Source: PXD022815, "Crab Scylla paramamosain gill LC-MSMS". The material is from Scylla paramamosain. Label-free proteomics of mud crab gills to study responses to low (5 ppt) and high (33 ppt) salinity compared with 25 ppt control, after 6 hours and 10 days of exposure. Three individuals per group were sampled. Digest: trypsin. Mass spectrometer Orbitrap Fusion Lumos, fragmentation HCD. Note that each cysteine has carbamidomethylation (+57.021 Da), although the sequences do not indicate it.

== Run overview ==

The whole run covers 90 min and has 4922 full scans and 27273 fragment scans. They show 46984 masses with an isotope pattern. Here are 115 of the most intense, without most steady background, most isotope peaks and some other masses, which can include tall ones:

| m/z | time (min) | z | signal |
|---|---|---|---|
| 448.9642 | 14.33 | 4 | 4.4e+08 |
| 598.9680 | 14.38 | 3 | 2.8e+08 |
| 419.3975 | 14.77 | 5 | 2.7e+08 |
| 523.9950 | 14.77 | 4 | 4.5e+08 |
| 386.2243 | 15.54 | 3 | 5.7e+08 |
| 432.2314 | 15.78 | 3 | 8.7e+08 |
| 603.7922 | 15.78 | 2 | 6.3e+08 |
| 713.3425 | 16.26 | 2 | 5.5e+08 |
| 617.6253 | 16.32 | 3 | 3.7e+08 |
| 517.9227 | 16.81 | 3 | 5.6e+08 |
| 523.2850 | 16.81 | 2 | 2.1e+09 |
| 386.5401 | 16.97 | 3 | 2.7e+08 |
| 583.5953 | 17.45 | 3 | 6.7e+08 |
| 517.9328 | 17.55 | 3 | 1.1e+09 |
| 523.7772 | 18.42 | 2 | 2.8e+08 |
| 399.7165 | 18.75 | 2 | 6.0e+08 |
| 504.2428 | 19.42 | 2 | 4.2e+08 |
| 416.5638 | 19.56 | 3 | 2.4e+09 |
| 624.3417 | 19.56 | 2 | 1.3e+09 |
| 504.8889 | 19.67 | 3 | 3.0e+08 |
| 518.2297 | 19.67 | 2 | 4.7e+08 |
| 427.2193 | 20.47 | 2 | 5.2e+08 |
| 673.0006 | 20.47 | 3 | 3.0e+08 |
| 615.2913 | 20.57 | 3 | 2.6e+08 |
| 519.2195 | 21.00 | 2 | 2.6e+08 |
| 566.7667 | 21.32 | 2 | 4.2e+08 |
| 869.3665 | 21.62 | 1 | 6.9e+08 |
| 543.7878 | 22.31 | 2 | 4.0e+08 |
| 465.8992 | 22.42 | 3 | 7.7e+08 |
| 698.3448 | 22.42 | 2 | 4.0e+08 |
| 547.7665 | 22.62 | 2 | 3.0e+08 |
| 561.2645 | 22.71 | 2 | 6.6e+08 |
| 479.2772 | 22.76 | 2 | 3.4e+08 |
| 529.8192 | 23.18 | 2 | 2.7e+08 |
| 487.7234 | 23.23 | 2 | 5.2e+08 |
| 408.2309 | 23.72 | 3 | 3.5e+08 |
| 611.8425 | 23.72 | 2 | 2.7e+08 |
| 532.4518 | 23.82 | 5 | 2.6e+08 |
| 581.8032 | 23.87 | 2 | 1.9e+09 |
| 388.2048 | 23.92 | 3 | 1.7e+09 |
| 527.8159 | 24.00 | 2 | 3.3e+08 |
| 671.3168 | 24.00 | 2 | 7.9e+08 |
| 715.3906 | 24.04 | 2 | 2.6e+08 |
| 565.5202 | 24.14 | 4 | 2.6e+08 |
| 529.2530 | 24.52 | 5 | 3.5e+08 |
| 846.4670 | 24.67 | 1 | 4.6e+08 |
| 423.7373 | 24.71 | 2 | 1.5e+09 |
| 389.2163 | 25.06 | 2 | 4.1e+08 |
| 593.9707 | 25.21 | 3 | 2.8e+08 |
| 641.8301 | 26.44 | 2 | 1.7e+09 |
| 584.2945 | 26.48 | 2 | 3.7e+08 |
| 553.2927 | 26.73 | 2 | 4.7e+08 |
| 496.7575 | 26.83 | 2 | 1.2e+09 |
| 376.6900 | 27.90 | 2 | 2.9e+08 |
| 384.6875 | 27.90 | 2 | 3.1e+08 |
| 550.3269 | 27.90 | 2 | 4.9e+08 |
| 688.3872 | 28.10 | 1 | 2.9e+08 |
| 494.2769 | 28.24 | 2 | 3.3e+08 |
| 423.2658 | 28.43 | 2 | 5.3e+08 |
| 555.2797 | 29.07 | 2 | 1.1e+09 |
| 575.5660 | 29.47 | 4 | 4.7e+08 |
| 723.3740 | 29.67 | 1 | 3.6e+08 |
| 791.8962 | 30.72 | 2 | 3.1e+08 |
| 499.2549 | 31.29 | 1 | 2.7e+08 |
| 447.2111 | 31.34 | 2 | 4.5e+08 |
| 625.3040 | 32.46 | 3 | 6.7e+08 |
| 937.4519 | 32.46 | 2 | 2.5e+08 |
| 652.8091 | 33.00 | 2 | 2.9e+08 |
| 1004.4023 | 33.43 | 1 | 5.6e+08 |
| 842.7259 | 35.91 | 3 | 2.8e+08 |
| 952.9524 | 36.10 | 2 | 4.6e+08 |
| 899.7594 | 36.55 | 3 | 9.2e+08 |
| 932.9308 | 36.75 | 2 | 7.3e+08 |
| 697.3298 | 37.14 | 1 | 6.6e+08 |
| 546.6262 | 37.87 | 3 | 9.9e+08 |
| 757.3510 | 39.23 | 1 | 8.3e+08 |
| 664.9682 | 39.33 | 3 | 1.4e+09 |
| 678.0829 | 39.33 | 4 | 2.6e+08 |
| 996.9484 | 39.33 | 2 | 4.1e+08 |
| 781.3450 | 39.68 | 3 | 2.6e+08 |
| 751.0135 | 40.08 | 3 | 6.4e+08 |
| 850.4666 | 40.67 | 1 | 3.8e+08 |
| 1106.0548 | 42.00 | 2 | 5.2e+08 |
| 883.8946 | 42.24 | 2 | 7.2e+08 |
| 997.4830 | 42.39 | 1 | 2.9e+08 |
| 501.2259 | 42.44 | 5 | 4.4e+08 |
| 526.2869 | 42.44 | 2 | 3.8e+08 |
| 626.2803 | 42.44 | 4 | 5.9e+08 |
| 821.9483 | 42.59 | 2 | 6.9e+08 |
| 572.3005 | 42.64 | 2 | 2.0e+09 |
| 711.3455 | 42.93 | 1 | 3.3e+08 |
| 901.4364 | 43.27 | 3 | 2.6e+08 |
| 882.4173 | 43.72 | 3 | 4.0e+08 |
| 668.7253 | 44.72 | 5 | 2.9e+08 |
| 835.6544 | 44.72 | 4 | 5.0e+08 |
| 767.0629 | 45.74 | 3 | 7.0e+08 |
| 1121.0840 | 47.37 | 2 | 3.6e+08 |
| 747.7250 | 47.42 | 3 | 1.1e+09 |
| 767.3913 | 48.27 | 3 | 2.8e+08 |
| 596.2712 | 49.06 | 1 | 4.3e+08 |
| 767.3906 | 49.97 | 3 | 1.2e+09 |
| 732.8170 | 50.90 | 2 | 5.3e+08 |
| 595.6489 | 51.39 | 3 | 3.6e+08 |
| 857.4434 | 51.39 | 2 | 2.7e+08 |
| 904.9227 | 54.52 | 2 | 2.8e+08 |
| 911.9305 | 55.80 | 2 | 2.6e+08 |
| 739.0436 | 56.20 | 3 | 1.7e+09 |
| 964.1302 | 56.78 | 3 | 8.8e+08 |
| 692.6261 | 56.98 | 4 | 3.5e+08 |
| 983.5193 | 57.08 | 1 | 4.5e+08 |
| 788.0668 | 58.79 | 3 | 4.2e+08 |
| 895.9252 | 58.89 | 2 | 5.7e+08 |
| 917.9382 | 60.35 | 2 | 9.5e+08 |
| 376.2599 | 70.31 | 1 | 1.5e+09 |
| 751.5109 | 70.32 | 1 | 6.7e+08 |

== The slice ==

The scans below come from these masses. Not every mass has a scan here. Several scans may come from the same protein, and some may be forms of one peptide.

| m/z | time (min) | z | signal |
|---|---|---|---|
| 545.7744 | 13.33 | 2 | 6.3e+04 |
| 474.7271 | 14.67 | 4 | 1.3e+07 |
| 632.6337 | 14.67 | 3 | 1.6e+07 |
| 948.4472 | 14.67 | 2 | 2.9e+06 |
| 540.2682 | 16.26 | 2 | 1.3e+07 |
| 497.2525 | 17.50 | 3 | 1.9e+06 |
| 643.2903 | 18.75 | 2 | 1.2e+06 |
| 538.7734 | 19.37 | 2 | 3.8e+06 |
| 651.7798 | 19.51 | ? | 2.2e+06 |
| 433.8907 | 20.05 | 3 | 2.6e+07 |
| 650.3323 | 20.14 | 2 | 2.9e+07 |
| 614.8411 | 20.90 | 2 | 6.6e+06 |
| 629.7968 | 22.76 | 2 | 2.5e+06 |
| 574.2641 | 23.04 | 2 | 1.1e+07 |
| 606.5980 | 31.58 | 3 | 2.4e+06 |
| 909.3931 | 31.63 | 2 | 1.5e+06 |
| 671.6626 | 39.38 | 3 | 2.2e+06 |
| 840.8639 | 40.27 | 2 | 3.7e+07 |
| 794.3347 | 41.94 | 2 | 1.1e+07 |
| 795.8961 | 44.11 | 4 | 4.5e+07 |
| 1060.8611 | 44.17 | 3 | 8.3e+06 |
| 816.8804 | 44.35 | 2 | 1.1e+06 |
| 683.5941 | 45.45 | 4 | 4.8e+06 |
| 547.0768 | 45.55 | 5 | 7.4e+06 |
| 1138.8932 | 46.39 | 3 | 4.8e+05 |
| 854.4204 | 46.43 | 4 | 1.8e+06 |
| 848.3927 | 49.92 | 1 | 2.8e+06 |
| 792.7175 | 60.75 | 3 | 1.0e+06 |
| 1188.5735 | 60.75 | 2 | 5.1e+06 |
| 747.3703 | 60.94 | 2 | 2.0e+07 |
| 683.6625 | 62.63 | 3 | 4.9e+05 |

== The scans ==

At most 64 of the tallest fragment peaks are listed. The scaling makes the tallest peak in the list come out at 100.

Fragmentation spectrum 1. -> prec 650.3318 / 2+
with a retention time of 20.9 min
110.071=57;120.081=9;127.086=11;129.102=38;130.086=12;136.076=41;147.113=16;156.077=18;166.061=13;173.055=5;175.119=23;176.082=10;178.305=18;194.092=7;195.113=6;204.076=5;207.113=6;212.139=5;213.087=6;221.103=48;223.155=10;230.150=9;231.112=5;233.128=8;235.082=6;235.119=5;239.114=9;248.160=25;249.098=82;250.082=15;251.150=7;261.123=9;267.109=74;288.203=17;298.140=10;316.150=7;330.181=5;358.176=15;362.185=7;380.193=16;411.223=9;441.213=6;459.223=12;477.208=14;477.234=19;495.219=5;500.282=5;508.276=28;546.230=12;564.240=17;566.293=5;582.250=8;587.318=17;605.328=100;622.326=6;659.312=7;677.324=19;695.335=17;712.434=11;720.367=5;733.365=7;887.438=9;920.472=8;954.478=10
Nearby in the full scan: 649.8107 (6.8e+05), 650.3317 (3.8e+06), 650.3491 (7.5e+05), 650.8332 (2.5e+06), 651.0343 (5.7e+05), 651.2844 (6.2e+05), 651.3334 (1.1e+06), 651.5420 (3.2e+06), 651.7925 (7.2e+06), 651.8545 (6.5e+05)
Best candidate: EHIDSLPPYTK
Conf.: very strong, 99%
Matched peaks: immonium H = 110.071, y1-H2O = 129.102, y1-NH3 = 130.086, immonium Y = 136.076, y1 = 147.113, int(PP) = 195.113, int(HI-CO) = 223.155, y2-H2O = 230.150, int(PY-CO) = 233.128, a2 = 239.114, y2 = 248.160, b2-H2O = 249.098, int(HI) = 251.150, int(PY) = 261.123, b2 = 267.109, int(IDS-H2O) = 298.140, int(IDS) = 316.150, int(PPY) = 358.176, b3-H2O = 362.185, b3 = 380.193, y3 = 411.223, int(PPYT) = 459.223, b4-H2O = 477.208, b4 = 495.219, y4 = 508.276, b5-H2O = 564.240, b5 = 582.250, y5-H2O = 587.318, y5 = 605.328, b6-H2O = 677.324, b6 = 695.335, y8 = 920.472

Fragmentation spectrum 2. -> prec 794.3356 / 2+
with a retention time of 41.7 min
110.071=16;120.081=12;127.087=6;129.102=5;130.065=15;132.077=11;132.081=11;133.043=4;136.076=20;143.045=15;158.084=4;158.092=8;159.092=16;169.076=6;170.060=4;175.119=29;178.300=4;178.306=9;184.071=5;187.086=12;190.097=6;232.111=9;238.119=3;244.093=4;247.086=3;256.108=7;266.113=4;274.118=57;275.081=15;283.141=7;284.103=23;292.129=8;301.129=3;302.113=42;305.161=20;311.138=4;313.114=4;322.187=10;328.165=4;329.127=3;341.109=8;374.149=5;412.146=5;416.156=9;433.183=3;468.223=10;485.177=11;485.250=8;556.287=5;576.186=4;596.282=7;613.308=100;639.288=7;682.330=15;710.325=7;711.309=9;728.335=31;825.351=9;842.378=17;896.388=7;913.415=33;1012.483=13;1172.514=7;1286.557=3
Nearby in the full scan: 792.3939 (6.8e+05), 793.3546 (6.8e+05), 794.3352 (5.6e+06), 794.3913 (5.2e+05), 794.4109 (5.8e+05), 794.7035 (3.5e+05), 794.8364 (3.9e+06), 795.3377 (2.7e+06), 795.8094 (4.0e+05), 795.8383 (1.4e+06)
Best candidate: DWNCVANN[Deamidated]GAYFR
Conf.: very strong, 99%
Matched peaks: immonium F = 120.081, immonium C(cam) = 133.043, immonium Y = 136.076, y1-NH3 = 158.092, immonium W = 159.092, y1 = 175.119, int(N[Deamidated]GA) = 244.093, int(NC-CO) = 247.086, a2 = 274.118, int(NC) = 275.081, int(YF-CO) = 283.141, b2-H2O = 284.103, int(GAY) = 292.129, int(WN) = 301.129, b2 = 302.113, y2-NH3 = 305.161, int(YF) = 311.138, y2 = 322.187, int(NCV) = 374.149, b3 = 416.156, y3-NH3 = 468.223, y3 = 485.250, y4 = 556.287, b4 = 576.186, y5-NH3 = 596.282, y5 = 613.308, y6-NH3 = 711.309, y6 = 728.335, y7-NH3 = 825.351, y7 = 842.378, y8-NH3 = 896.388, y8 = 913.415, y9 = 1012.483, y10 = 1172.514, y11 = 1286.557

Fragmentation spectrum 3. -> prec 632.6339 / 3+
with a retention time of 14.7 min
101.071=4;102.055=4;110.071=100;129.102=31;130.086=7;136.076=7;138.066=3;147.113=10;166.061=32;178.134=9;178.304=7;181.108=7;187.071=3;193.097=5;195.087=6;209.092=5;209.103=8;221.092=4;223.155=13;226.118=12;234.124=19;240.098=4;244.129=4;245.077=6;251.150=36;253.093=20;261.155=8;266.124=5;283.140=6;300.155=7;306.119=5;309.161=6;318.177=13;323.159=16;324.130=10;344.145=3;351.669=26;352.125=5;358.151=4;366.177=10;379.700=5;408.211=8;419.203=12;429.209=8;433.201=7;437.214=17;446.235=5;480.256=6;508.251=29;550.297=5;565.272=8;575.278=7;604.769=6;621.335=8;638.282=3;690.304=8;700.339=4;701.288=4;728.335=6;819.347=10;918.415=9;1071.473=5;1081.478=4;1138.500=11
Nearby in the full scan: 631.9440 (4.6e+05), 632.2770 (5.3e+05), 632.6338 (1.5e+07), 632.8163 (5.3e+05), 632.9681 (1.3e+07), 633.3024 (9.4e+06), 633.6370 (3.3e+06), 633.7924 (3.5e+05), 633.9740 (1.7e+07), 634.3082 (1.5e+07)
Best candidate: IHDAIAHGYVEDEQGNK
Conf.: very strong, 99%
Matched peaks: immonium Q = 101.071, immonium E = 102.055, immonium H = 110.071, y1-H2O = 129.102, y1-NH3 = 130.086, immonium Y = 136.076, y1 = 147.113, int(AH-CO) = 181.108, int(DA) = 187.071, int(GY-CO) = 193.097, int(HG) = 195.087, int(AH) = 209.103, int(GY) = 221.092, a2 = 223.155, y2-NH3 = 244.129, int(ED) = 245.077, b2 = 251.150, int(HD) = 253.093, y2 = 261.155, int(AHG) = 266.124, int(DAI) = 300.155, y3 = 318.177, int(HDA) = 324.130, int(VED) = 344.145, int(HGY) = 358.151, b3 = 366.177, b7(2+) = 379.700, b8(2+) = 408.211, b4-H2O = 419.203, y4-NH3 = 429.209, b4 = 437.214, y4 = 446.235, b5 = 550.297, y5 = 575.278, b6 = 621.335, y11(2+) = 638.282, y6 = 690.304, y7 = 819.347, y8 = 918.415, y9 = 1081.478, y10 = 1138.500

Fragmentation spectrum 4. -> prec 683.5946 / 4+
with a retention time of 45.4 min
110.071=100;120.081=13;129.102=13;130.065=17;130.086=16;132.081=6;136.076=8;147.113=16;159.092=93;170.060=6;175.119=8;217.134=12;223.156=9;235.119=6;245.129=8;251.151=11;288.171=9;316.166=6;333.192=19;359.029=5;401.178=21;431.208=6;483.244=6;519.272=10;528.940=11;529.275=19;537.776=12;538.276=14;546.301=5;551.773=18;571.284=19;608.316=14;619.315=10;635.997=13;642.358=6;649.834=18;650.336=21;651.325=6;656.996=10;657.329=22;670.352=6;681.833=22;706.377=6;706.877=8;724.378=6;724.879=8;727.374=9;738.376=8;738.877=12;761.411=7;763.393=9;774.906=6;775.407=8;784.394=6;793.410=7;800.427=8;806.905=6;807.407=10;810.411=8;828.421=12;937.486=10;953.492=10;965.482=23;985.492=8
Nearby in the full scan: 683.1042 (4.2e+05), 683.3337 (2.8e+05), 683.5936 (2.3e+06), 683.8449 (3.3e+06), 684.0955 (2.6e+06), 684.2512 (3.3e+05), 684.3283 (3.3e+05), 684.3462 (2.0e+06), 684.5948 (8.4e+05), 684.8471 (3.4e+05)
Best candidate: REDIGVGTHHLM[Oxidation]IHLENPFWWK
Conf.: very strong, 99%
Matched peaks: immonium H = 110.071, immonium F = 120.081, y1-H2O = 129.102, y1-NH3 = 130.086, y1 = 147.113, immonium W = 159.092, int(PF-CO) = 217.134, int(HL-CO) = 223.156, int(PF) = 245.129, int(HL) = 251.151, y2-NH3 = 316.166, y2 = 333.192, b3 = 401.178, int(PFW) = 431.208, b9(2+) = 483.244, y3 = 519.272, b14(3+) = 538.276, b10(2+) = 551.773, b5 = 571.284, b11(2+) = 608.316, a6 = 642.358, b17(3+) = 656.996, b17(3+) M+1 = 657.329, b6 = 670.352, b12(2+) = 681.833, b7 = 727.374, b13(2+) = 738.376, b13(2+) M+1 = 738.877, y5 = 763.393, a8 = 800.427, b14(2+) = 806.905, b14(2+) M+1 = 807.407, b8-H2O = 810.411, b8 = 828.421, a9 = 937.486, b9 = 965.482

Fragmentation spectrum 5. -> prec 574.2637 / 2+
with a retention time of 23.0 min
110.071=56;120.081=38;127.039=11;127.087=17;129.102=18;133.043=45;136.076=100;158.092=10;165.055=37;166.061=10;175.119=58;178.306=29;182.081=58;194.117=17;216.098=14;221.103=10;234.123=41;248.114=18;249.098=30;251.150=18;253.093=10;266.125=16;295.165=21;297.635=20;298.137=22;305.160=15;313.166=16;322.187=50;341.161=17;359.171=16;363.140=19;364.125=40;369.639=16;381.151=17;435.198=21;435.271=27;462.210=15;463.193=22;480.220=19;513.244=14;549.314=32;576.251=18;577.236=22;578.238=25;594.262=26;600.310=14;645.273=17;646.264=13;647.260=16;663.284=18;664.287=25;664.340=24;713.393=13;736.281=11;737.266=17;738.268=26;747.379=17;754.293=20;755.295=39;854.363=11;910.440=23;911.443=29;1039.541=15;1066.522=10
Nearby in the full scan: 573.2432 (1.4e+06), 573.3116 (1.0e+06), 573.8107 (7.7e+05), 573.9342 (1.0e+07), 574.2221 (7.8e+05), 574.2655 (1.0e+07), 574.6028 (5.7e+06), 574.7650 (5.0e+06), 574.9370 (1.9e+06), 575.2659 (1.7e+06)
Best candidate: QHDVNCVLY
Conf.: very strong, 99%
Matched peaks: immonium H = 110.071, immonium C(cam) = 133.043, immonium Y = 136.076, y1 = 182.081, b2-H2O = 248.114, b2-NH3 = 249.098, b2 = 266.125, y2 = 295.165, b5(2+) = 297.635, b3-H2O = 363.140, b3-NH3 = 364.125, b3 = 381.151, b4-H2O = 462.210, b4-NH3 = 463.193, b4 = 480.220, b5-H2O = 576.251, b5-NH3 = 577.236, b5 = 594.262, b6-H2O = 736.281, b6-NH3 = 737.266, b6 = 754.293

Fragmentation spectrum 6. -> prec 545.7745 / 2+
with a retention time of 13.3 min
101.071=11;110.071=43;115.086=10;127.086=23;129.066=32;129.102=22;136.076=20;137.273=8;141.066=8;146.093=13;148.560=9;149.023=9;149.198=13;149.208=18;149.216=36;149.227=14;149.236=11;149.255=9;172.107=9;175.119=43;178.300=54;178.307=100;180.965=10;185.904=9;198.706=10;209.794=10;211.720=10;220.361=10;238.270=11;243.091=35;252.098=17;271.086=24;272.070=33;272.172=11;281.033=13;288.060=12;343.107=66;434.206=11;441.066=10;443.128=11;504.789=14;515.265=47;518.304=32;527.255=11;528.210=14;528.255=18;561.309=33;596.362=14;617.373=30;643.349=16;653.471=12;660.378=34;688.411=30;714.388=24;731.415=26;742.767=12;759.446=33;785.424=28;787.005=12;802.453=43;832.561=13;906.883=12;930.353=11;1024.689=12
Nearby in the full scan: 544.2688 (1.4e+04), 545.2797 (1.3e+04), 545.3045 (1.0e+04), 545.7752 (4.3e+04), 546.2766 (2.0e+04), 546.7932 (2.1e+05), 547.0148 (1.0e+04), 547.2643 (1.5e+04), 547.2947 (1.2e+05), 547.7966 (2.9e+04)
Best candidate: QCAAVTNK[Carbamyl]R
Conf.: strong, 85%
Matched peaks: a1 = 101.071, y1 = 175.119, b2-H2O = 271.086, b2-NH3 = 272.070, b3-NH3 = 343.107, y4 = 561.309, y5-NH3 = 643.349, y5 = 660.378, y6-NH3 = 714.388, y6 = 731.415, y7-NH3 = 785.424, y7 = 802.453

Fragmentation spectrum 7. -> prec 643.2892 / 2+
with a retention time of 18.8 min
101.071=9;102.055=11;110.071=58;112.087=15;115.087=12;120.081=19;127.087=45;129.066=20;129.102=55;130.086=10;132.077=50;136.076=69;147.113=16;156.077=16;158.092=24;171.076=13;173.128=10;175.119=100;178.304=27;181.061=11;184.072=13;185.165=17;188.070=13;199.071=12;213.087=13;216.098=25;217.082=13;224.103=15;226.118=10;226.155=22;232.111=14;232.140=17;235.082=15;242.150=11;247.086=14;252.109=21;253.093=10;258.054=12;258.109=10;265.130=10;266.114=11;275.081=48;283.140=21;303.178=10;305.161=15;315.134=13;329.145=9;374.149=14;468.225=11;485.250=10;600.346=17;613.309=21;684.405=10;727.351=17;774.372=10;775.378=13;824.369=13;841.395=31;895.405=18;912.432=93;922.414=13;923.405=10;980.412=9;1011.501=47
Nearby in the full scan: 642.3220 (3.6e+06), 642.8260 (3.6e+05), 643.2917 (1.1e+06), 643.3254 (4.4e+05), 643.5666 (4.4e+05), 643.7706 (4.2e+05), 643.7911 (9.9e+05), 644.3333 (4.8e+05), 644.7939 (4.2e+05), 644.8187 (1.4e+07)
Against scan 2, this peptide measures about 302.09 Da lighter. Shared peaks include that scan's y1, y3 and y5.
Best candidate: NCVANNGAYFR
Conf.: very strong, 99%
Matched peaks: int(GA-CO) = 101.071, immonium R-NH3 = 112.087, immonium F = 120.081, int(GA) = 129.066, immonium Y = 136.076, y1-NH3 = 158.092, y1 = 175.119, a2 = 247.086, b2-NH3 = 258.054, b2 = 275.081, y2-NH3 = 305.161, b3 = 374.149, y3-NH3 = 468.225, y3 = 485.250, y5 = 613.309, y6 = 727.351, y7-NH3 = 824.369, y7 = 841.395, y8-NH3 = 895.405, y8 = 912.432, y9 = 1011.501

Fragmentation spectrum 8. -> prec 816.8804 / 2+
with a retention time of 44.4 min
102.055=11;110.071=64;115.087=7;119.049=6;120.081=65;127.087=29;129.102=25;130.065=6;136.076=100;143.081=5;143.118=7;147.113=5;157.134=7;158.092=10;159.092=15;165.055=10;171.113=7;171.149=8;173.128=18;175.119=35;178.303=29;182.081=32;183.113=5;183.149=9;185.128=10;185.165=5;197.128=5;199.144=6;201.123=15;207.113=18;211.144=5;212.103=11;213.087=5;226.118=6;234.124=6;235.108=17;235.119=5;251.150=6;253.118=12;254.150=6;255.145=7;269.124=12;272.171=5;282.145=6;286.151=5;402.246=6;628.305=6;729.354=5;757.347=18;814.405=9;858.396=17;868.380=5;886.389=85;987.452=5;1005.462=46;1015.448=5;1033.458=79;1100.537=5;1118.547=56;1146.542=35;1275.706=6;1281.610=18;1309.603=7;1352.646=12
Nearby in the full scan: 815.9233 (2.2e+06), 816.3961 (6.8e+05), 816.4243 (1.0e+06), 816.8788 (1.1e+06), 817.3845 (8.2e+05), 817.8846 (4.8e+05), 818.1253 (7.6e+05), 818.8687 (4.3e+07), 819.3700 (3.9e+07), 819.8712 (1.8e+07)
Best candidate: ERVNEEEFIYAAY
Conf.: very strong, 99%
Matched peaks: a1 = 102.055, int(AA-CO) = 115.087, immonium F = 120.081, immonium Y = 136.076, int(AA) = 143.081, y1 = 182.081, y2-H2O = 235.108, y2 = 253.118, b2-NH3 = 269.124, b2 = 286.151, b5 = 628.305, a6 = 729.354, b6 = 757.347, y7-H2O = 858.396, b7-H2O = 868.380, b7 = 886.389, y8-H2O = 987.452, y8 = 1005.462, b8-H2O = 1015.448, b8 = 1033.458, a9 = 1118.547, b9 = 1146.542, a10 = 1281.610, b10 = 1309.603

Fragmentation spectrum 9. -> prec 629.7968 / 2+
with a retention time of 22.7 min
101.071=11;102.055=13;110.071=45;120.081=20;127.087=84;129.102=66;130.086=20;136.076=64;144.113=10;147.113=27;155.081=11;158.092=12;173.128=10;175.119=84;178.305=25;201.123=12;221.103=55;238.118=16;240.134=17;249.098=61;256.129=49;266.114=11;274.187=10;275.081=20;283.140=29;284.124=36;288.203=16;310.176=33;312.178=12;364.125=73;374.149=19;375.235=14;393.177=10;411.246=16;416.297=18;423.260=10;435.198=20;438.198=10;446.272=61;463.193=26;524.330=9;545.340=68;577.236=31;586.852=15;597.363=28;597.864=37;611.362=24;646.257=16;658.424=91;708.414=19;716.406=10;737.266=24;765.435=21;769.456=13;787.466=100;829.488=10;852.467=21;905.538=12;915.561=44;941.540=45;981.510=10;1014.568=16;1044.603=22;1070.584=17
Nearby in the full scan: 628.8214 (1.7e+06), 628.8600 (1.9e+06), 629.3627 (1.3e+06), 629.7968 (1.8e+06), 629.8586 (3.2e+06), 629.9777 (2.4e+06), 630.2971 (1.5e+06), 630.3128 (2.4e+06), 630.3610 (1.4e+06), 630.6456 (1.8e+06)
Best candidate: [Gln->pyro-Glu]-QHDVNCVLYK
Conf.: very strong, 99%
Matched peaks: immonium Q = 101.071, immonium H = 110.071, y1-H2O = 129.102, y1-NH3 = 130.086, immonium Y = 136.076, y1 = 147.113, a2 = 221.103, b2 = 249.098, y2 = 310.176, b3 = 364.125, int(VNC) = 374.149, y3 = 423.260, a4 = 435.198, b4 = 463.193, b5 = 577.236, b6 = 737.266

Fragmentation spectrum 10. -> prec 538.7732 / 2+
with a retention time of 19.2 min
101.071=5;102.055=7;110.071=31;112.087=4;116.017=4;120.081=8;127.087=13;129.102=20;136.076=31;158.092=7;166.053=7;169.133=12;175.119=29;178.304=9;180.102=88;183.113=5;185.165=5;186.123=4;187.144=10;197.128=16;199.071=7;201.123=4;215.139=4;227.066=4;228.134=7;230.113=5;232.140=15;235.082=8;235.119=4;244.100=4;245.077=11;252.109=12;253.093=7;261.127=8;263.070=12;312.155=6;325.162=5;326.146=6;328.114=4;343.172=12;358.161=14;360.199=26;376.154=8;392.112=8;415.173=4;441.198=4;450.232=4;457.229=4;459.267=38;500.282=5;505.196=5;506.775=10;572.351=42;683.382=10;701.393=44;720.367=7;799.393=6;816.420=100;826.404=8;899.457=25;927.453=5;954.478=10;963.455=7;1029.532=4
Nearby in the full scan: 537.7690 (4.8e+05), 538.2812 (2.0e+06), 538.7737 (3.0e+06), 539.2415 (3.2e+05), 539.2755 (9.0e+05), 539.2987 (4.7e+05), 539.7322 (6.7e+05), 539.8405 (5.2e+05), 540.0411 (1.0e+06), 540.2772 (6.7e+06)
Best candidate: LM[Oxidation]DELVQGR
Conf.: very strong, 99%
Matched peaks: immonium Q = 101.071, immonium E = 102.055, immonium R-NH3 = 112.087, y1-NH3 = 158.092, y1 = 175.119, b2-CH4SO = 197.128, int(DE-H2O) = 227.066, int(VQ) = 228.134, y2 = 232.140, int(DE) = 245.077, b2 = 261.127, int(M[Oxidation]D) = 263.070, b3-CH4SO = 312.155, y3-NH3 = 343.172, int(DEL) = 358.161, y3 = 360.199, b3 = 376.154, int(M[Oxidation]DE) = 392.112, b4-CH4SO = 441.198, int(DELV) = 457.229, y4 = 459.267, b4 = 505.196, precursor-CH4SO(2+) = 506.775, y5 = 572.351, y6-H2O = 683.382, y6 = 701.393, y7-NH3 = 799.393, y7 = 816.420, y8-CH4SO = 899.457, y8 = 963.455

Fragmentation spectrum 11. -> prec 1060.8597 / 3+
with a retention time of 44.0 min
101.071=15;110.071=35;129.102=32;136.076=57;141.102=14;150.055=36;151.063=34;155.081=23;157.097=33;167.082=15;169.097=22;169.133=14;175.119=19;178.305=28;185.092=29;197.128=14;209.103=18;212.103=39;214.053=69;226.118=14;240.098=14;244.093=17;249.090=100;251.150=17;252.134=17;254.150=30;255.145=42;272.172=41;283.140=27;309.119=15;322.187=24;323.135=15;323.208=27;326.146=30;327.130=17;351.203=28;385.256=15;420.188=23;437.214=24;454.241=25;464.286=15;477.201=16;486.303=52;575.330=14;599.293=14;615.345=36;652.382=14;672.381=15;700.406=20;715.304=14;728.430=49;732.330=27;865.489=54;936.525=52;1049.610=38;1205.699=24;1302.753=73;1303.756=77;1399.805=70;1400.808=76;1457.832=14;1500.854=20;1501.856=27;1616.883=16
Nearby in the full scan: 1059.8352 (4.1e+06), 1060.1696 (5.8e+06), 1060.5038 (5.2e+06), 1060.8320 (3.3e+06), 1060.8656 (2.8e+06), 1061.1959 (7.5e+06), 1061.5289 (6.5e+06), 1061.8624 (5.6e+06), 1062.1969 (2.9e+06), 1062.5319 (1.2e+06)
Best candidate: TM[Oxidation]LDQQTDPNNKYDTPPGVLAHLETLPR
Conf.: very strong, 99%
Matched peaks: immonium Q = 101.071, immonium H = 110.071, int(GV-CO) = 129.102, immonium Y = 136.076, int(PG) = 155.081, int(GV) = 157.097, y1 = 175.119, b2-CH4SO = 185.092, int(AH) = 209.103, int(PN) = 212.103, int(DQ) = 244.093, b2 = 249.090, int(HL) = 251.150, int(PPG) = 252.134, int(PGV) = 254.150, y2-NH3 = 255.145, y2 = 272.172, int(LAH) = 322.187, int(PNN) = 326.146, int(DPN) = 327.130, int(PPGV) = 351.203, y3 = 385.256, int(PNNK) = 454.241, int(PPGVL) = 464.286, b4 = 477.201, y4 = 486.303, int(PGVLAH) = 575.330, y5 = 615.345, y13(2+) = 700.406, b6-H2O = 715.304, y6 = 728.430, int(PNNKYD) = 732.330, y7 = 865.489, y8 = 936.525, y9 = 1049.610, y11 = 1205.699, y12 = 1302.753, y12 M+1 = 1303.756, y13 = 1399.805, y13 M+1 = 1400.808, y14 = 1500.854, y14 M+1 = 1501.856

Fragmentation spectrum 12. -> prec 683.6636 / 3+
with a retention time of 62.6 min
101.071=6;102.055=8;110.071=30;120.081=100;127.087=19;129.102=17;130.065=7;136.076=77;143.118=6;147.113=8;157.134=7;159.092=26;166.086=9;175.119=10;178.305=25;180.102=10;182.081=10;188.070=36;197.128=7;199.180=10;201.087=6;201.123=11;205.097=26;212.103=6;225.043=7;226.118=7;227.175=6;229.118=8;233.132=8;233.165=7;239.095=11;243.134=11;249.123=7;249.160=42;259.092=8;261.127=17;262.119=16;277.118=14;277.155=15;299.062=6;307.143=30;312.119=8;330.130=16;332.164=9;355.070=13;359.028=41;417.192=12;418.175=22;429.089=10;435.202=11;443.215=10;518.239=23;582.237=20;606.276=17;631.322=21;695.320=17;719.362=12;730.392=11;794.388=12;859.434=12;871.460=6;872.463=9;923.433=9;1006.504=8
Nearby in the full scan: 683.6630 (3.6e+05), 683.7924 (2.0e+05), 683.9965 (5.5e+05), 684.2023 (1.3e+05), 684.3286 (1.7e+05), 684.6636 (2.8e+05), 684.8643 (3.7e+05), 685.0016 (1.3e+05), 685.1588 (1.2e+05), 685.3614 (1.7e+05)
Best candidate: YLEEAIM[Oxidation]LFEVLM[Oxidation]QCK
Conf.: very strong, 99%
Matched peaks: immonium Q = 101.071, immonium E = 102.055, immonium F = 120.081, y1-H2O = 129.102, immonium Y = 136.076, y1 = 147.113, a2 = 249.160, b2 = 277.155, y2 = 307.143, int(EEA-H2O) = 312.119, int(EEA) = 330.130, int(AIM[Oxidation]) = 332.164, y3-H2O = 417.192, y3-NH3 = 418.175, y3 = 435.202, int(LEEA) = 443.215, y4-CH4SO = 518.239, y4 = 582.237, b5 = 606.276, y5-CH4SO = 631.322, y5 = 695.320, b6 = 719.362, y6-CH4SO = 730.392, y6 = 794.388, y7-CH4SO = 859.434, y7 = 923.433, y8-CH4SO = 1006.504

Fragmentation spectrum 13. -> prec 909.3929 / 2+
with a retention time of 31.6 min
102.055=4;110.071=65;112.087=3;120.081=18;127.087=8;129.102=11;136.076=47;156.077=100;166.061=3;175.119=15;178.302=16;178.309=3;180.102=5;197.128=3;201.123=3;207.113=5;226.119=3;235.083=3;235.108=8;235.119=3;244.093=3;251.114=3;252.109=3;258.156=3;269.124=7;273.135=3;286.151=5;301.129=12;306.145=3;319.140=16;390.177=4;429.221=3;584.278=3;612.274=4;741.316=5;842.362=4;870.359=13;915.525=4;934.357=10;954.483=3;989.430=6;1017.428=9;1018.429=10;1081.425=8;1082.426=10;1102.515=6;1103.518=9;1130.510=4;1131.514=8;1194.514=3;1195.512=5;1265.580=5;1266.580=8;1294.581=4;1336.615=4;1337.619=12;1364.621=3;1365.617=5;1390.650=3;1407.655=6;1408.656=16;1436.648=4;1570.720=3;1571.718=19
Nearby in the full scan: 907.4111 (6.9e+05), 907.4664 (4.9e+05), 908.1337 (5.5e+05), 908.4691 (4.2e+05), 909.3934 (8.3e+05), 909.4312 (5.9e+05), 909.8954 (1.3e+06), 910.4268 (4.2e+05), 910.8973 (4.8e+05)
Best candidate: ERM[Oxidation]NEEEFIYAAYH
Conf.: very strong, 99%
Matched peaks: a1 = 102.055, immonium H = 110.071, immonium R-NH3 = 112.087, immonium F = 120.081, immonium Y = 136.076, y1 = 156.077, int(YA-CO) = 207.113, int(YA) = 235.108, int(NE) = 244.093, a2 = 258.156, b2-NH3 = 269.124, b2 = 286.151, y2-H2O = 301.129, int(YAA) = 306.145, y2 = 319.140, y3 = 390.177, b5-CH4SO = 612.274, b12-H2O(2+) = 741.316, b7-CH4SO = 870.359, b7 = 934.357, b8-CH4SO = 1017.428, b8-CH4SO M+1 = 1018.429, b8 = 1081.425, b8 M+1 = 1082.426, b9-CH4SO = 1130.510, b9 = 1194.514

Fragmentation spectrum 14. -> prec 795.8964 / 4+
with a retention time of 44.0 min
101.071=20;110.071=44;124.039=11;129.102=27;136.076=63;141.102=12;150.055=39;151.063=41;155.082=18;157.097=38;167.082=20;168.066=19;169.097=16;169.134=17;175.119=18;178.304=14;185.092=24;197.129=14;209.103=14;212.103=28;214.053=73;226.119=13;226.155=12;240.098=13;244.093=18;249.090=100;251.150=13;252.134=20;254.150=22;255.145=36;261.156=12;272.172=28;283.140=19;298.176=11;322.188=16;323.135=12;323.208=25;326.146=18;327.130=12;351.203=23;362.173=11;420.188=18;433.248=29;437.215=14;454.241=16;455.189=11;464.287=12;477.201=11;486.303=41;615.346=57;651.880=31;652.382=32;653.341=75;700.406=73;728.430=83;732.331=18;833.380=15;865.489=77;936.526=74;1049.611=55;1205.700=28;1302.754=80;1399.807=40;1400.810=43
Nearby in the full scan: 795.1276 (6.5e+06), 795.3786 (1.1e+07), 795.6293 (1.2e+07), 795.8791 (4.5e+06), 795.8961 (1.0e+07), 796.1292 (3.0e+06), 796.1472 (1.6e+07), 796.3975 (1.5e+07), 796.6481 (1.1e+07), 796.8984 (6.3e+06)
Same neutral mass as scan 11, in a different charge state and at about the same time. Recurring here: that scan's y6, y7, y8, y9, y11, y12, y13 and y13(2+).
Best candidate: TM[Oxidation]LDQQTDPNNKYDTPPGVLAHLETLPR
Conf.: very strong, 99%
Matched peaks: immonium Q = 101.071, immonium H = 110.071, int(GV-CO) = 129.102, immonium Y = 136.076, int(PG) = 155.082, int(GV) = 157.097, y1 = 175.119, b2-CH4SO = 185.092, int(AH) = 209.103, int(PN) = 212.103, int(DQ) = 244.093, b2 = 249.090, int(HL) = 251.150, int(PPG) = 252.134, int(PGV) = 254.150, y2-NH3 = 255.145, y2 = 272.172, b3-CH4SO = 298.176, int(LAH) = 322.188, int(PNN) = 326.146, int(DPN) = 327.130, int(PPGV) = 351.203, b3 = 362.173, y7(2+) = 433.248, int(PNNK) = 454.241, int(PPGVL) = 464.287, b4 = 477.201, y4 = 486.303, y5 = 615.346, y12(2+) = 651.880, y12(2+) M+1 = 652.382, y13(2+) = 700.406, y6 = 728.430, int(PNNKYD) = 732.331, y7 = 865.489, y8 = 936.526, y9 = 1049.611, y11 = 1205.700, y12 = 1302.754, y13 = 1399.807, y13 M+1 = 1400.810

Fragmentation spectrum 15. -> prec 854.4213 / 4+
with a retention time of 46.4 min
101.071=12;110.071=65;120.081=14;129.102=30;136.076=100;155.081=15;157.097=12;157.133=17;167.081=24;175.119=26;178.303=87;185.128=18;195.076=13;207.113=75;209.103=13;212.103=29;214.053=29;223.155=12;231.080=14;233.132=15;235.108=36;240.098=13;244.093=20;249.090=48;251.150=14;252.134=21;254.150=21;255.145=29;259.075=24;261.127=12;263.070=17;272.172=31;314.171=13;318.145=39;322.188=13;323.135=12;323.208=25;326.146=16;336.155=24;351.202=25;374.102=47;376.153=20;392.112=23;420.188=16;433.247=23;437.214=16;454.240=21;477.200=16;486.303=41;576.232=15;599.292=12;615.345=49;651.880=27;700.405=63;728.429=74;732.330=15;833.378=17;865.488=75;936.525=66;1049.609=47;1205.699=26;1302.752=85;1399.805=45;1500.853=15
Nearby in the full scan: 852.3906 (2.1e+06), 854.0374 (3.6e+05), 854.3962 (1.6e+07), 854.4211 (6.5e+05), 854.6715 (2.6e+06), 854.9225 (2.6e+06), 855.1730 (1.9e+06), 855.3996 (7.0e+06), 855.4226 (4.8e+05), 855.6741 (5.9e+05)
Against scan 11, this peptide measures about 234.10 Da heavier. Recurring here: that scan's y7, y8, y9, y11, y12, y13, y13(2+) and y14.
Best candidate: AYTM[Oxidation]LDQQTDPNNKYDTPPGVLAHLETLPR
Conf.: strong, 85%
Matched peaks: immonium Q = 101.071, immonium H = 110.071, int(GV-CO) = 129.102, immonium Y = 136.076, int(PG) = 155.081, int(GV) = 157.097, int(LA-CO) = 157.133, y1 = 175.119, int(LA) = 185.128, a2 = 207.113, int(AH) = 209.103, int(PN) = 212.103, int(HL-CO) = 223.155, int(TM[Oxidation]-H2O) = 231.080, int(M[Oxidation]L-CO) = 233.132, b2 = 235.108, int(DQ) = 244.093, int(TM[Oxidation]) = 249.090, int(HL) = 251.150, int(PPG) = 252.134, int(PGV) = 254.150, y2-NH3 = 255.145, int(M[Oxidation]L) = 261.127, y2 = 272.172, b3-H2O = 318.145, int(LAH) = 322.188, int(PNN) = 326.146, b3 = 336.155, int(PPGV) = 351.202, int(M[Oxidation]LD) = 376.153, y7(2+) = 433.247, int(PNNK) = 454.240, int(TM[Oxidation]LD) = 477.200, y4 = 486.303, y5 = 615.345, y12(2+) = 651.880, y13(2+) = 700.405, y6 = 728.429, int(PNNKYD) = 732.330, y7 = 865.488, y8 = 936.525, y9 = 1049.609, y11 = 1205.699, y12 = 1302.752, y13 = 1399.805, y14 = 1500.853

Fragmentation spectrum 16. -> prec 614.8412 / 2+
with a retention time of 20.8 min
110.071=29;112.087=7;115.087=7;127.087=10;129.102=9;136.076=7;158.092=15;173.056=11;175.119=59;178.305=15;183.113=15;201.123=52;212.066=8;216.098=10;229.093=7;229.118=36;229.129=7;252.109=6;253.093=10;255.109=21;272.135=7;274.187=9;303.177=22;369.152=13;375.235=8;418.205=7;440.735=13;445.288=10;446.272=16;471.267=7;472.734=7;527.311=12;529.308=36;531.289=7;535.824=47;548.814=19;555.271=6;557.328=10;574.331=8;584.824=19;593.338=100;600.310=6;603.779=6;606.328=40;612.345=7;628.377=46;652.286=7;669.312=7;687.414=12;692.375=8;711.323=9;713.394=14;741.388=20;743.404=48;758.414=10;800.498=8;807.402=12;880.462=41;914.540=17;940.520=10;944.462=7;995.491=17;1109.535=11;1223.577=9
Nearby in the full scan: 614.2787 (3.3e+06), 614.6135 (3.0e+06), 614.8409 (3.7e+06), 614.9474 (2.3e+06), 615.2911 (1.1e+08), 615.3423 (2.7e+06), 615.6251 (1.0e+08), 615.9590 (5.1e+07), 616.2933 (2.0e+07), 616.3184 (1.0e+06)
Best candidate: none found

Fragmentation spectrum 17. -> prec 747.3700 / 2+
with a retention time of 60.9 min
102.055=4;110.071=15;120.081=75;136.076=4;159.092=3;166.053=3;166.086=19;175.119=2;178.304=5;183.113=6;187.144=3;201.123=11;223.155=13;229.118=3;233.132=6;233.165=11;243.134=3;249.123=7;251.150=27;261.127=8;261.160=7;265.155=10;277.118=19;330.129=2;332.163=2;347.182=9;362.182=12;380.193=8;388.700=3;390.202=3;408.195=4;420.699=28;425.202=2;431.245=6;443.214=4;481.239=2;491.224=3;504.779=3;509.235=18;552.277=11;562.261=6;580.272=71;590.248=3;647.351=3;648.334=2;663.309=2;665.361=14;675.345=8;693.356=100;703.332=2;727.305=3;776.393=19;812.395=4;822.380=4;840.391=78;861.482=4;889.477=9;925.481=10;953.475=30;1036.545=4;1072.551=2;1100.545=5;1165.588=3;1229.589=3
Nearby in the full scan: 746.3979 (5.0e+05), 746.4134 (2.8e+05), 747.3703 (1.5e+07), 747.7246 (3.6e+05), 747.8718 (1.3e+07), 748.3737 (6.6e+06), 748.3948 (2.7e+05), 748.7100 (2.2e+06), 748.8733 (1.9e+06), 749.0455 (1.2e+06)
Best candidate: HLEEAIM[Oxidation]LFEVF
Conf.: very strong, 99%
Matched peaks: immonium E = 102.055, immonium H = 110.071, immonium F = 120.081, y1 = 166.086, int(EV-CO) = 201.123, a2 = 223.155, int(EV) = 229.118, int(IM[Oxidation]-CO) = 233.132, int(LF-CO) = 233.165, int(LE) = 243.134, int(FE-CO) = 249.123, b2 = 251.150, int(IM[Oxidation]) = 261.127, int(LF) = 261.160, y2 = 265.155, int(FE) = 277.118, int(EEA) = 330.129, int(AIM[Oxidation]) = 332.163, b6(2+) = 347.182, b3-H2O = 362.182, b3 = 380.193, int(LFE) = 390.202, int(M[Oxidation]LF) = 408.195, b7(2+) = 420.699, int(LEEA) = 443.214, a4 = 481.239, b4-H2O = 491.224, b4 = 509.235, a5 = 552.277, b5-H2O = 562.261, b5 = 580.272, a6 = 665.361, b6-H2O = 675.345, b6 = 693.356, b7-CH4SO = 776.393, a7 = 812.395, b7-H2O = 822.380, b7 = 840.391, b8-CH4SO = 889.477, a8 = 925.481, b8 = 953.475, b9-CH4SO = 1036.545, a9 = 1072.551, b9 = 1100.545, b10-CH4SO = 1165.588, b10 = 1229.589

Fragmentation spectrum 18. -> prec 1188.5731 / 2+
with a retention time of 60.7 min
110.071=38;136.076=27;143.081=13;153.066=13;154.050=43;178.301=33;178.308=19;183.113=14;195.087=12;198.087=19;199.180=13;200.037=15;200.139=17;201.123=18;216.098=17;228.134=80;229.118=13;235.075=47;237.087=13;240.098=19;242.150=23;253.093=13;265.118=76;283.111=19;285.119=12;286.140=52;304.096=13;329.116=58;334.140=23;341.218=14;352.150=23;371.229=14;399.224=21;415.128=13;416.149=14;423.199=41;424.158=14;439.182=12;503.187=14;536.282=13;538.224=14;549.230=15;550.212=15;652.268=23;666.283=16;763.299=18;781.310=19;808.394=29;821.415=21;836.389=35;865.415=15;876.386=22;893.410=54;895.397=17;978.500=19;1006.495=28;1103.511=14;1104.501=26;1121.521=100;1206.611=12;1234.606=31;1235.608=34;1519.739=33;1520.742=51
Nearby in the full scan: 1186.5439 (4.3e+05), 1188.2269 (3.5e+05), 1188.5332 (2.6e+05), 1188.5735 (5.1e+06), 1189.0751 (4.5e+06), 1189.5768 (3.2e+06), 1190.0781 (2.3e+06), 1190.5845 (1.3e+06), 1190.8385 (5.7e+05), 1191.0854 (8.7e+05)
Best candidate: INIENDHGIDILGDIIQSSM[Oxidation]Y
Conf.: very strong, 99%
Matched peaks: immonium H = 110.071, immonium Y = 136.076, a2 = 200.139, b2 = 228.134, y2-CH4SO = 265.118, int(GID) = 286.140, y2 = 329.116, b3 = 341.218, y3-CH4SO = 352.150, int(GIDI) = 399.224, y3 = 416.149, int(DHGI) = 423.199, int(NDHG) = 424.158, y4-CH4SO = 439.182, b15-NH3(2+) = 808.394, b7 = 836.389, a8 = 865.415, b8-NH3 = 876.386, b8 = 893.410, a9 = 978.500, b9 = 1006.495, b10-H2O = 1103.511, b10-NH3 = 1104.501, b10 = 1121.521, a11 = 1206.611, b11 = 1234.606, b11 M+1 = 1235.608, b14 = 1519.739, b14 M+1 = 1520.742

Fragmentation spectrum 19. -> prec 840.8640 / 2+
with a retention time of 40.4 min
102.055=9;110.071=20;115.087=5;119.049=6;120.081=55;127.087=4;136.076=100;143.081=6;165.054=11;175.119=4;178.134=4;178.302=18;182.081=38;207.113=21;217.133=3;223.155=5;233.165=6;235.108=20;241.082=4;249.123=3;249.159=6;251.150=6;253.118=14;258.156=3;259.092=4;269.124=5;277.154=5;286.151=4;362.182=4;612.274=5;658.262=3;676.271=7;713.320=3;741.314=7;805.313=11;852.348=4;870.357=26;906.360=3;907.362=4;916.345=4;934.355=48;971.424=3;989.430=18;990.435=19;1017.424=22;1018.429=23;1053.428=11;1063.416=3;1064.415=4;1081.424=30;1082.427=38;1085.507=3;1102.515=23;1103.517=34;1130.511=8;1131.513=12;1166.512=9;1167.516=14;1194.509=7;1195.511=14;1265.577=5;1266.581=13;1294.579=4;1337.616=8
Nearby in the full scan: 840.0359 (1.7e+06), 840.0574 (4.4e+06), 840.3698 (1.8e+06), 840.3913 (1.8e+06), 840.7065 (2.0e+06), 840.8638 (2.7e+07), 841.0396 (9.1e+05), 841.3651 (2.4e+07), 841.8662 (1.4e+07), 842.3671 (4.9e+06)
Against scan 13, the neutral mass is about 137.06 Da lighter. Shared peaks include scan 13's b2, b7, b8 and b9. Moved by the same mass: that scan's y2 to 182.081 (y1 here), y3 to 253.118 (y2 here).
Best candidate: ERM[Oxidation]NEEEFIYAAY
Conf.: very strong, 99%
Matched peaks: a1 = 102.055, int(AA-CO) = 115.087, immonium F = 120.081, immonium Y = 136.076, int(AA) = 143.081, y1 = 182.081, y2-H2O = 235.108, int(EE-H2O) = 241.082, int(IY-CO) = 249.159, y2 = 253.118, a2 = 258.156, int(EE) = 259.092, b2-NH3 = 269.124, int(IY) = 277.154, b2 = 286.151, b5-CH4SO = 612.274, b5-H2O = 658.262, b5 = 676.271, b12-H2O(2+) = 741.314, b6 = 805.313, b7-CH4SO = 870.357, a7 = 906.360, b7-H2O = 916.345, b7 = 934.355, b8-CH4SO = 1017.424, b8-CH4SO M+1 = 1018.429, a8 = 1053.428, b8-H2O = 1063.416, b8 = 1081.424, b8 M+1 = 1082.427, b9-CH4SO = 1130.511, a9 = 1166.512, b9 = 1194.509

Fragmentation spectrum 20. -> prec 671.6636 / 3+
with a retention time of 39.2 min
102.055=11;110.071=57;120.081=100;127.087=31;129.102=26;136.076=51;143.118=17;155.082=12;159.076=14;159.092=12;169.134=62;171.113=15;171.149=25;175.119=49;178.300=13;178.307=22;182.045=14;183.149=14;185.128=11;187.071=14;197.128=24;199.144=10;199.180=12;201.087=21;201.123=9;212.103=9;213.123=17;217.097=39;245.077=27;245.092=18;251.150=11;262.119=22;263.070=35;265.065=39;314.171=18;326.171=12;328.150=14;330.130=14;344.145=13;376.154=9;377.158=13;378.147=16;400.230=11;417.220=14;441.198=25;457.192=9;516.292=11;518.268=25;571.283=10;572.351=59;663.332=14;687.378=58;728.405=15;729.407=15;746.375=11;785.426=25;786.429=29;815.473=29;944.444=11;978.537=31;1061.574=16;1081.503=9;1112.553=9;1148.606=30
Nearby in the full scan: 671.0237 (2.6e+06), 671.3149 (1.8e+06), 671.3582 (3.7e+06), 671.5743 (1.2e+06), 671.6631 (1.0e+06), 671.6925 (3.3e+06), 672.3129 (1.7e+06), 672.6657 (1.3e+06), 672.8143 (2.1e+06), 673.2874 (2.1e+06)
Best candidate: FNPVEDVSM[Oxidation]YKDGGIAVR
Conf.: strong, 90%
Matched peaks: immonium E = 102.055, immonium F = 120.081, immonium Y = 136.076, y1 = 175.119, b2-NH3 = 245.092, b2 = 262.119, int(PVE) = 326.171, int(VED) = 344.145, int(PVED) = 441.198, y6 = 572.351, y7 = 687.378, y8 = 815.473, y9 = 978.537, y10-CH4SO = 1061.574, y11-CH4SO = 1148.606

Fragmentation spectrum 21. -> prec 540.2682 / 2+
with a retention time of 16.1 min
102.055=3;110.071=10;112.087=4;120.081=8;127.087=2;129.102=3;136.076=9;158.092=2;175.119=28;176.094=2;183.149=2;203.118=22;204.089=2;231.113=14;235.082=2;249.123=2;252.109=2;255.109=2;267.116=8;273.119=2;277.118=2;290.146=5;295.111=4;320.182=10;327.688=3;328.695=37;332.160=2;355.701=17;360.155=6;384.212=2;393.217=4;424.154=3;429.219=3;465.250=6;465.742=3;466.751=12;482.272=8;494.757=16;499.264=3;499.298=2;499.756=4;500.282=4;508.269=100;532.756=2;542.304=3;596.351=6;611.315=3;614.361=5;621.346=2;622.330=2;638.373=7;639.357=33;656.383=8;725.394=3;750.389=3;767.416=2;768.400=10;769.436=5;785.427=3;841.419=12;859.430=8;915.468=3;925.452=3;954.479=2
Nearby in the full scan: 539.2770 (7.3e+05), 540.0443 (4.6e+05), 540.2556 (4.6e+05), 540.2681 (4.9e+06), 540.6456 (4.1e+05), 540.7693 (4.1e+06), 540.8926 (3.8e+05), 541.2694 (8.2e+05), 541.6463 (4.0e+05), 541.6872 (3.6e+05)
Best candidate: M[Oxidation]FEPLRDR
Conf.: strong, 85%
Matched peaks: immonium E = 102.055, immonium R-NH3 = 112.087, immonium F = 120.081, y1-NH3 = 158.092, y1 = 175.119, b2-CH4SO = 231.113, a2 = 267.116, y2-NH3 = 273.119, y2 = 290.146, b2 = 295.111, y5-NH3(2+) = 320.182, y5(2+) = 328.695, b3-CH4SO = 360.155, y6-H2O(2+) = 384.212, y6(2+) = 393.217, b3 = 424.154, y3-NH3 = 429.219, y7(2+) = 466.751, int(PLRD) = 482.272, precursor-CH4SO(2+) = 508.269, y4-NH3 = 542.304, y5-H2O = 638.373, y5-NH3 = 639.357, y5 = 656.383, y6-H2O = 767.416, y6-NH3 = 768.400, y6 = 785.427, b7-CH4SO = 841.419, y7-NH3 = 915.468

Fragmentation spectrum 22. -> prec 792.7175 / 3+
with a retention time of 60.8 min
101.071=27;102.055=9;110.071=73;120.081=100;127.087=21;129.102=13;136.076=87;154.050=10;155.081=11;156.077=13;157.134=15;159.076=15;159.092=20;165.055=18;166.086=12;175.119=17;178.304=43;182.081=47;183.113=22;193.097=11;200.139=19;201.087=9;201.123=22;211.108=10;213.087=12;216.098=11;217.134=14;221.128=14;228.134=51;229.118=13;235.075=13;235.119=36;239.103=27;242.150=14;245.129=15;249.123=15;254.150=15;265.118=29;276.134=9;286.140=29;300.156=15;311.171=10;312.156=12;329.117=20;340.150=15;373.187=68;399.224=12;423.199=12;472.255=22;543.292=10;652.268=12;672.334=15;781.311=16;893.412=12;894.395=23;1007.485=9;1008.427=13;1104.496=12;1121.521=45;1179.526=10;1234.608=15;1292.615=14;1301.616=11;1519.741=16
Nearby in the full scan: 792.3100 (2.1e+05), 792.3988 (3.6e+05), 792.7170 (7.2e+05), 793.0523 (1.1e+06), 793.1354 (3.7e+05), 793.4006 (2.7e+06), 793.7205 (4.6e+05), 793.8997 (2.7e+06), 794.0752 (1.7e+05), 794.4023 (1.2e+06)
The same neutral mass as scan 18, in a different charge state and at about the same time. Recurring here: that scan's b2, b8, b10, b11, b14 and y2.
Best candidate: INIENDHGIDILGDIIQSSM[Oxidation]Y
Conf.: strong, 90%
Matched peaks: immonium Q = 101.071, immonium E = 102.055, immonium H = 110.071, immonium Y = 136.076, y1 = 182.081, a2 = 200.139, b2-NH3 = 211.108, b2 = 228.134, y2-CH4SO = 265.118, int(GID) = 286.140, y2 = 329.117, int(GIDI) = 399.224, int(DHGI) = 423.199, b8 = 893.412, b10-NH3 = 1104.496, b10 = 1121.521, b11 = 1234.608, b14 = 1519.741

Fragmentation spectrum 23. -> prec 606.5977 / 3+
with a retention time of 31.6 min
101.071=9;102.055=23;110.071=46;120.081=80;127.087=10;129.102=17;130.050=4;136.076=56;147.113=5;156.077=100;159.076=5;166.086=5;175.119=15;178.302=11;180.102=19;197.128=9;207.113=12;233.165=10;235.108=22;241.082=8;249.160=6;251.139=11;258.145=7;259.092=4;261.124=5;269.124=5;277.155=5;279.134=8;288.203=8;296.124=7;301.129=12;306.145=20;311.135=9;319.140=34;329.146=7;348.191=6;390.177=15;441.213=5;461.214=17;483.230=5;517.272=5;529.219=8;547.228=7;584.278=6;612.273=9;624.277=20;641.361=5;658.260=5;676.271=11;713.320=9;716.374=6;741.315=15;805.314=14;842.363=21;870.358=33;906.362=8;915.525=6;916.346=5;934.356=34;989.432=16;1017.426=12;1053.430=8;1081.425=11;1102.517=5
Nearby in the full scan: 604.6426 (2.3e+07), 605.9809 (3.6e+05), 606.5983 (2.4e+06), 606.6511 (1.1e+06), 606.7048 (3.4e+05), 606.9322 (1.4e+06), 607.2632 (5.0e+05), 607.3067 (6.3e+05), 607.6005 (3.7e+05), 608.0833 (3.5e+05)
The same neutral mass as scan 13, in a different charge state and at about the same time. The peaks in common include that scan's b7, b8, y1, y2 and y3.
Best candidate: ERM[Oxidation]NEEEFIYAAYH
Conf.: very strong, 99%
Matched peaks: a1 = 102.055, immonium H = 110.071, immonium F = 120.081, immonium Y = 136.076, y1 = 156.077, int(YA-CO) = 207.113, int(YA) = 235.108, int(EE-H2O) = 241.082, int(IY-CO) = 249.160, int(EE) = 259.092, b2-NH3 = 269.124, int(IY) = 277.155, y2-H2O = 301.129, int(YAA) = 306.145, y2 = 319.140, int(IYA) = 348.191, y3 = 390.177, y4 = 461.214, b4-CH4SO = 483.230, b4-H2O = 529.219, b4 = 547.228, b5-CH4SO = 612.273, y5 = 624.277, b5-H2O = 658.260, b5 = 676.271, b12-H2O(2+) = 741.315, b6 = 805.314, b7-CH4SO = 870.358, a7 = 906.362, b7-H2O = 916.346, b7 = 934.356, b8-CH4SO = 1017.426, a8 = 1053.430, b8 = 1081.425

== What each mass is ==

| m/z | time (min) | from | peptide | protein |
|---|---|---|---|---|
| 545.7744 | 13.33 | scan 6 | QCAAVTNK[Carbamyl]R | Cryptocyanin (A0AAW0UFM7) |
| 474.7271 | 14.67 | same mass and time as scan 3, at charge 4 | IHDAIAHGYVEDEQGNK | a variant or close relative of Cryptocyanin (A0AAW0UFM7) |
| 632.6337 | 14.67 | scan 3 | IHDAIAHGYVEDEQGNK | a variant or close relative of Cryptocyanin (A0AAW0UFM7) |
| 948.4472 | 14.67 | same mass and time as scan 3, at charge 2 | IHDAIAHGYVEDEQGNK | a variant or close relative of Cryptocyanin (A0AAW0UFM7) |
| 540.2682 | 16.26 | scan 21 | M[Oxidation]FEPLRDR | Cryptocyanin (A0AAW0UFM7) |
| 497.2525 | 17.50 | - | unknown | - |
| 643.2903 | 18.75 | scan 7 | NCVANNGAYFR | Cryptocyanin (A0AAW0UFM7) |
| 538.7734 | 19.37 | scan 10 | LM[Oxidation]DELVQGR | Cryptocyanin (A0AAW0UFM7) (or a close relative) |
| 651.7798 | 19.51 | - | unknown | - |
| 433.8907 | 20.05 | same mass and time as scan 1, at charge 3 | EHIDSLPPYTK | a variant or close relative of Cryptocyanin (A0AAW0UFM7) |
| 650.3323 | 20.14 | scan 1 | EHIDSLPPYTK | a variant or close relative of Cryptocyanin (A0AAW0UFM7) |
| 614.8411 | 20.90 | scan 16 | unknown | - |
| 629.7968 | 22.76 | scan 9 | [Gln->pyro-Glu]-QHDVNCVLYK | Cryptocyanin (A0AAW0UFM7) |
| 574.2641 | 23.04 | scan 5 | QHDVNCVLY | Cryptocyanin (A0AAW0UFM7) |
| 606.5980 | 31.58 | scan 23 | ERM[Oxidation]NEEEFIYAAYH | Cryptocyanin (A0AAW0UFM7) |
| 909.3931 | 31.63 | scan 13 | ERM[Oxidation]NEEEFIYAAYH | Cryptocyanin (A0AAW0UFM7) |
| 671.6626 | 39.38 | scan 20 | FNPVEDVSM[Oxidation]YKDGGIAVR | Cryptocyanin (A0AAW0UFM7) |
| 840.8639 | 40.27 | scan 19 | ERM[Oxidation]NEEEFIYAAY | Cryptocyanin (A0AAW0UFM7) |
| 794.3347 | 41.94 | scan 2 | DWNCVANN[Deamidated]GAYFR | Cryptocyanin (A0AAW0UFM7) |
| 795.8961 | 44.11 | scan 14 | TM[Oxidation]LDQQTDPNNKYDTPPGVLAHLETLPR | a variant or close relative of Cryptocyanin (A0AAW0UFM7) |
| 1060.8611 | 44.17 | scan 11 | TM[Oxidation]LDQQTDPNNKYDTPPGVLAHLETLPR | a variant or close relative of Cryptocyanin (A0AAW0UFM7) |
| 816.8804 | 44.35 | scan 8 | ERVNEEEFIYAAY | a variant or close relative of Cryptocyanin (A0AAW0UFM7) |
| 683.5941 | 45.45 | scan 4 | REDIGVGTHHLM[Oxidation]IHLENPFWWK | Cryptocyanin (A0AAW0UFM7) |
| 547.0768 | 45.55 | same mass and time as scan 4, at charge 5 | REDIGVGTHHLM[Oxidation]IHLENPFWWK | Cryptocyanin (A0AAW0UFM7) |
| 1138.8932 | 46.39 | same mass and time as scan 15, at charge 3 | AYTM[Oxidation]LDQQTDPNNKYDTPPGVLAHLETLPR | a variant or close relative of Cryptocyanin (A0AAW0UFM7) |
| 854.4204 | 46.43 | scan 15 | AYTM[Oxidation]LDQQTDPNNKYDTPPGVLAHLETLPR | a variant or close relative of Cryptocyanin (A0AAW0UFM7) |
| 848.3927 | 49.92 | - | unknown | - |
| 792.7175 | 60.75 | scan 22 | INIENDHGIDILGDIIQSSM[Oxidation]Y | a variant or close relative of Cryptocyanin (A0AAW0UFM7) |
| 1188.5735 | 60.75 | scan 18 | INIENDHGIDILGDIIQSSM[Oxidation]Y | a variant or close relative of Cryptocyanin (A0AAW0UFM7) |
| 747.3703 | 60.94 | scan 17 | HLEEAIM[Oxidation]LFEVF | a variant or close relative of Cryptocyanin (A0AAW0UFM7) |
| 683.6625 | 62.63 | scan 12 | YLEEAIM[Oxidation]LFEVLM[Oxidation]QCK | Cryptocyanin (A0AAW0UFM7) |

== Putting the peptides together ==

- Scans 1, 2, 3, 4, 5, 6, 7, 8, 9, 10, 11, 12, 13, 14, 15, 17, 18, 19, 20, 21, 22 and 23: 19 peptides of Cryptocyanin (O3P69_003807, A0AAW0UFM7) or of its close relatives.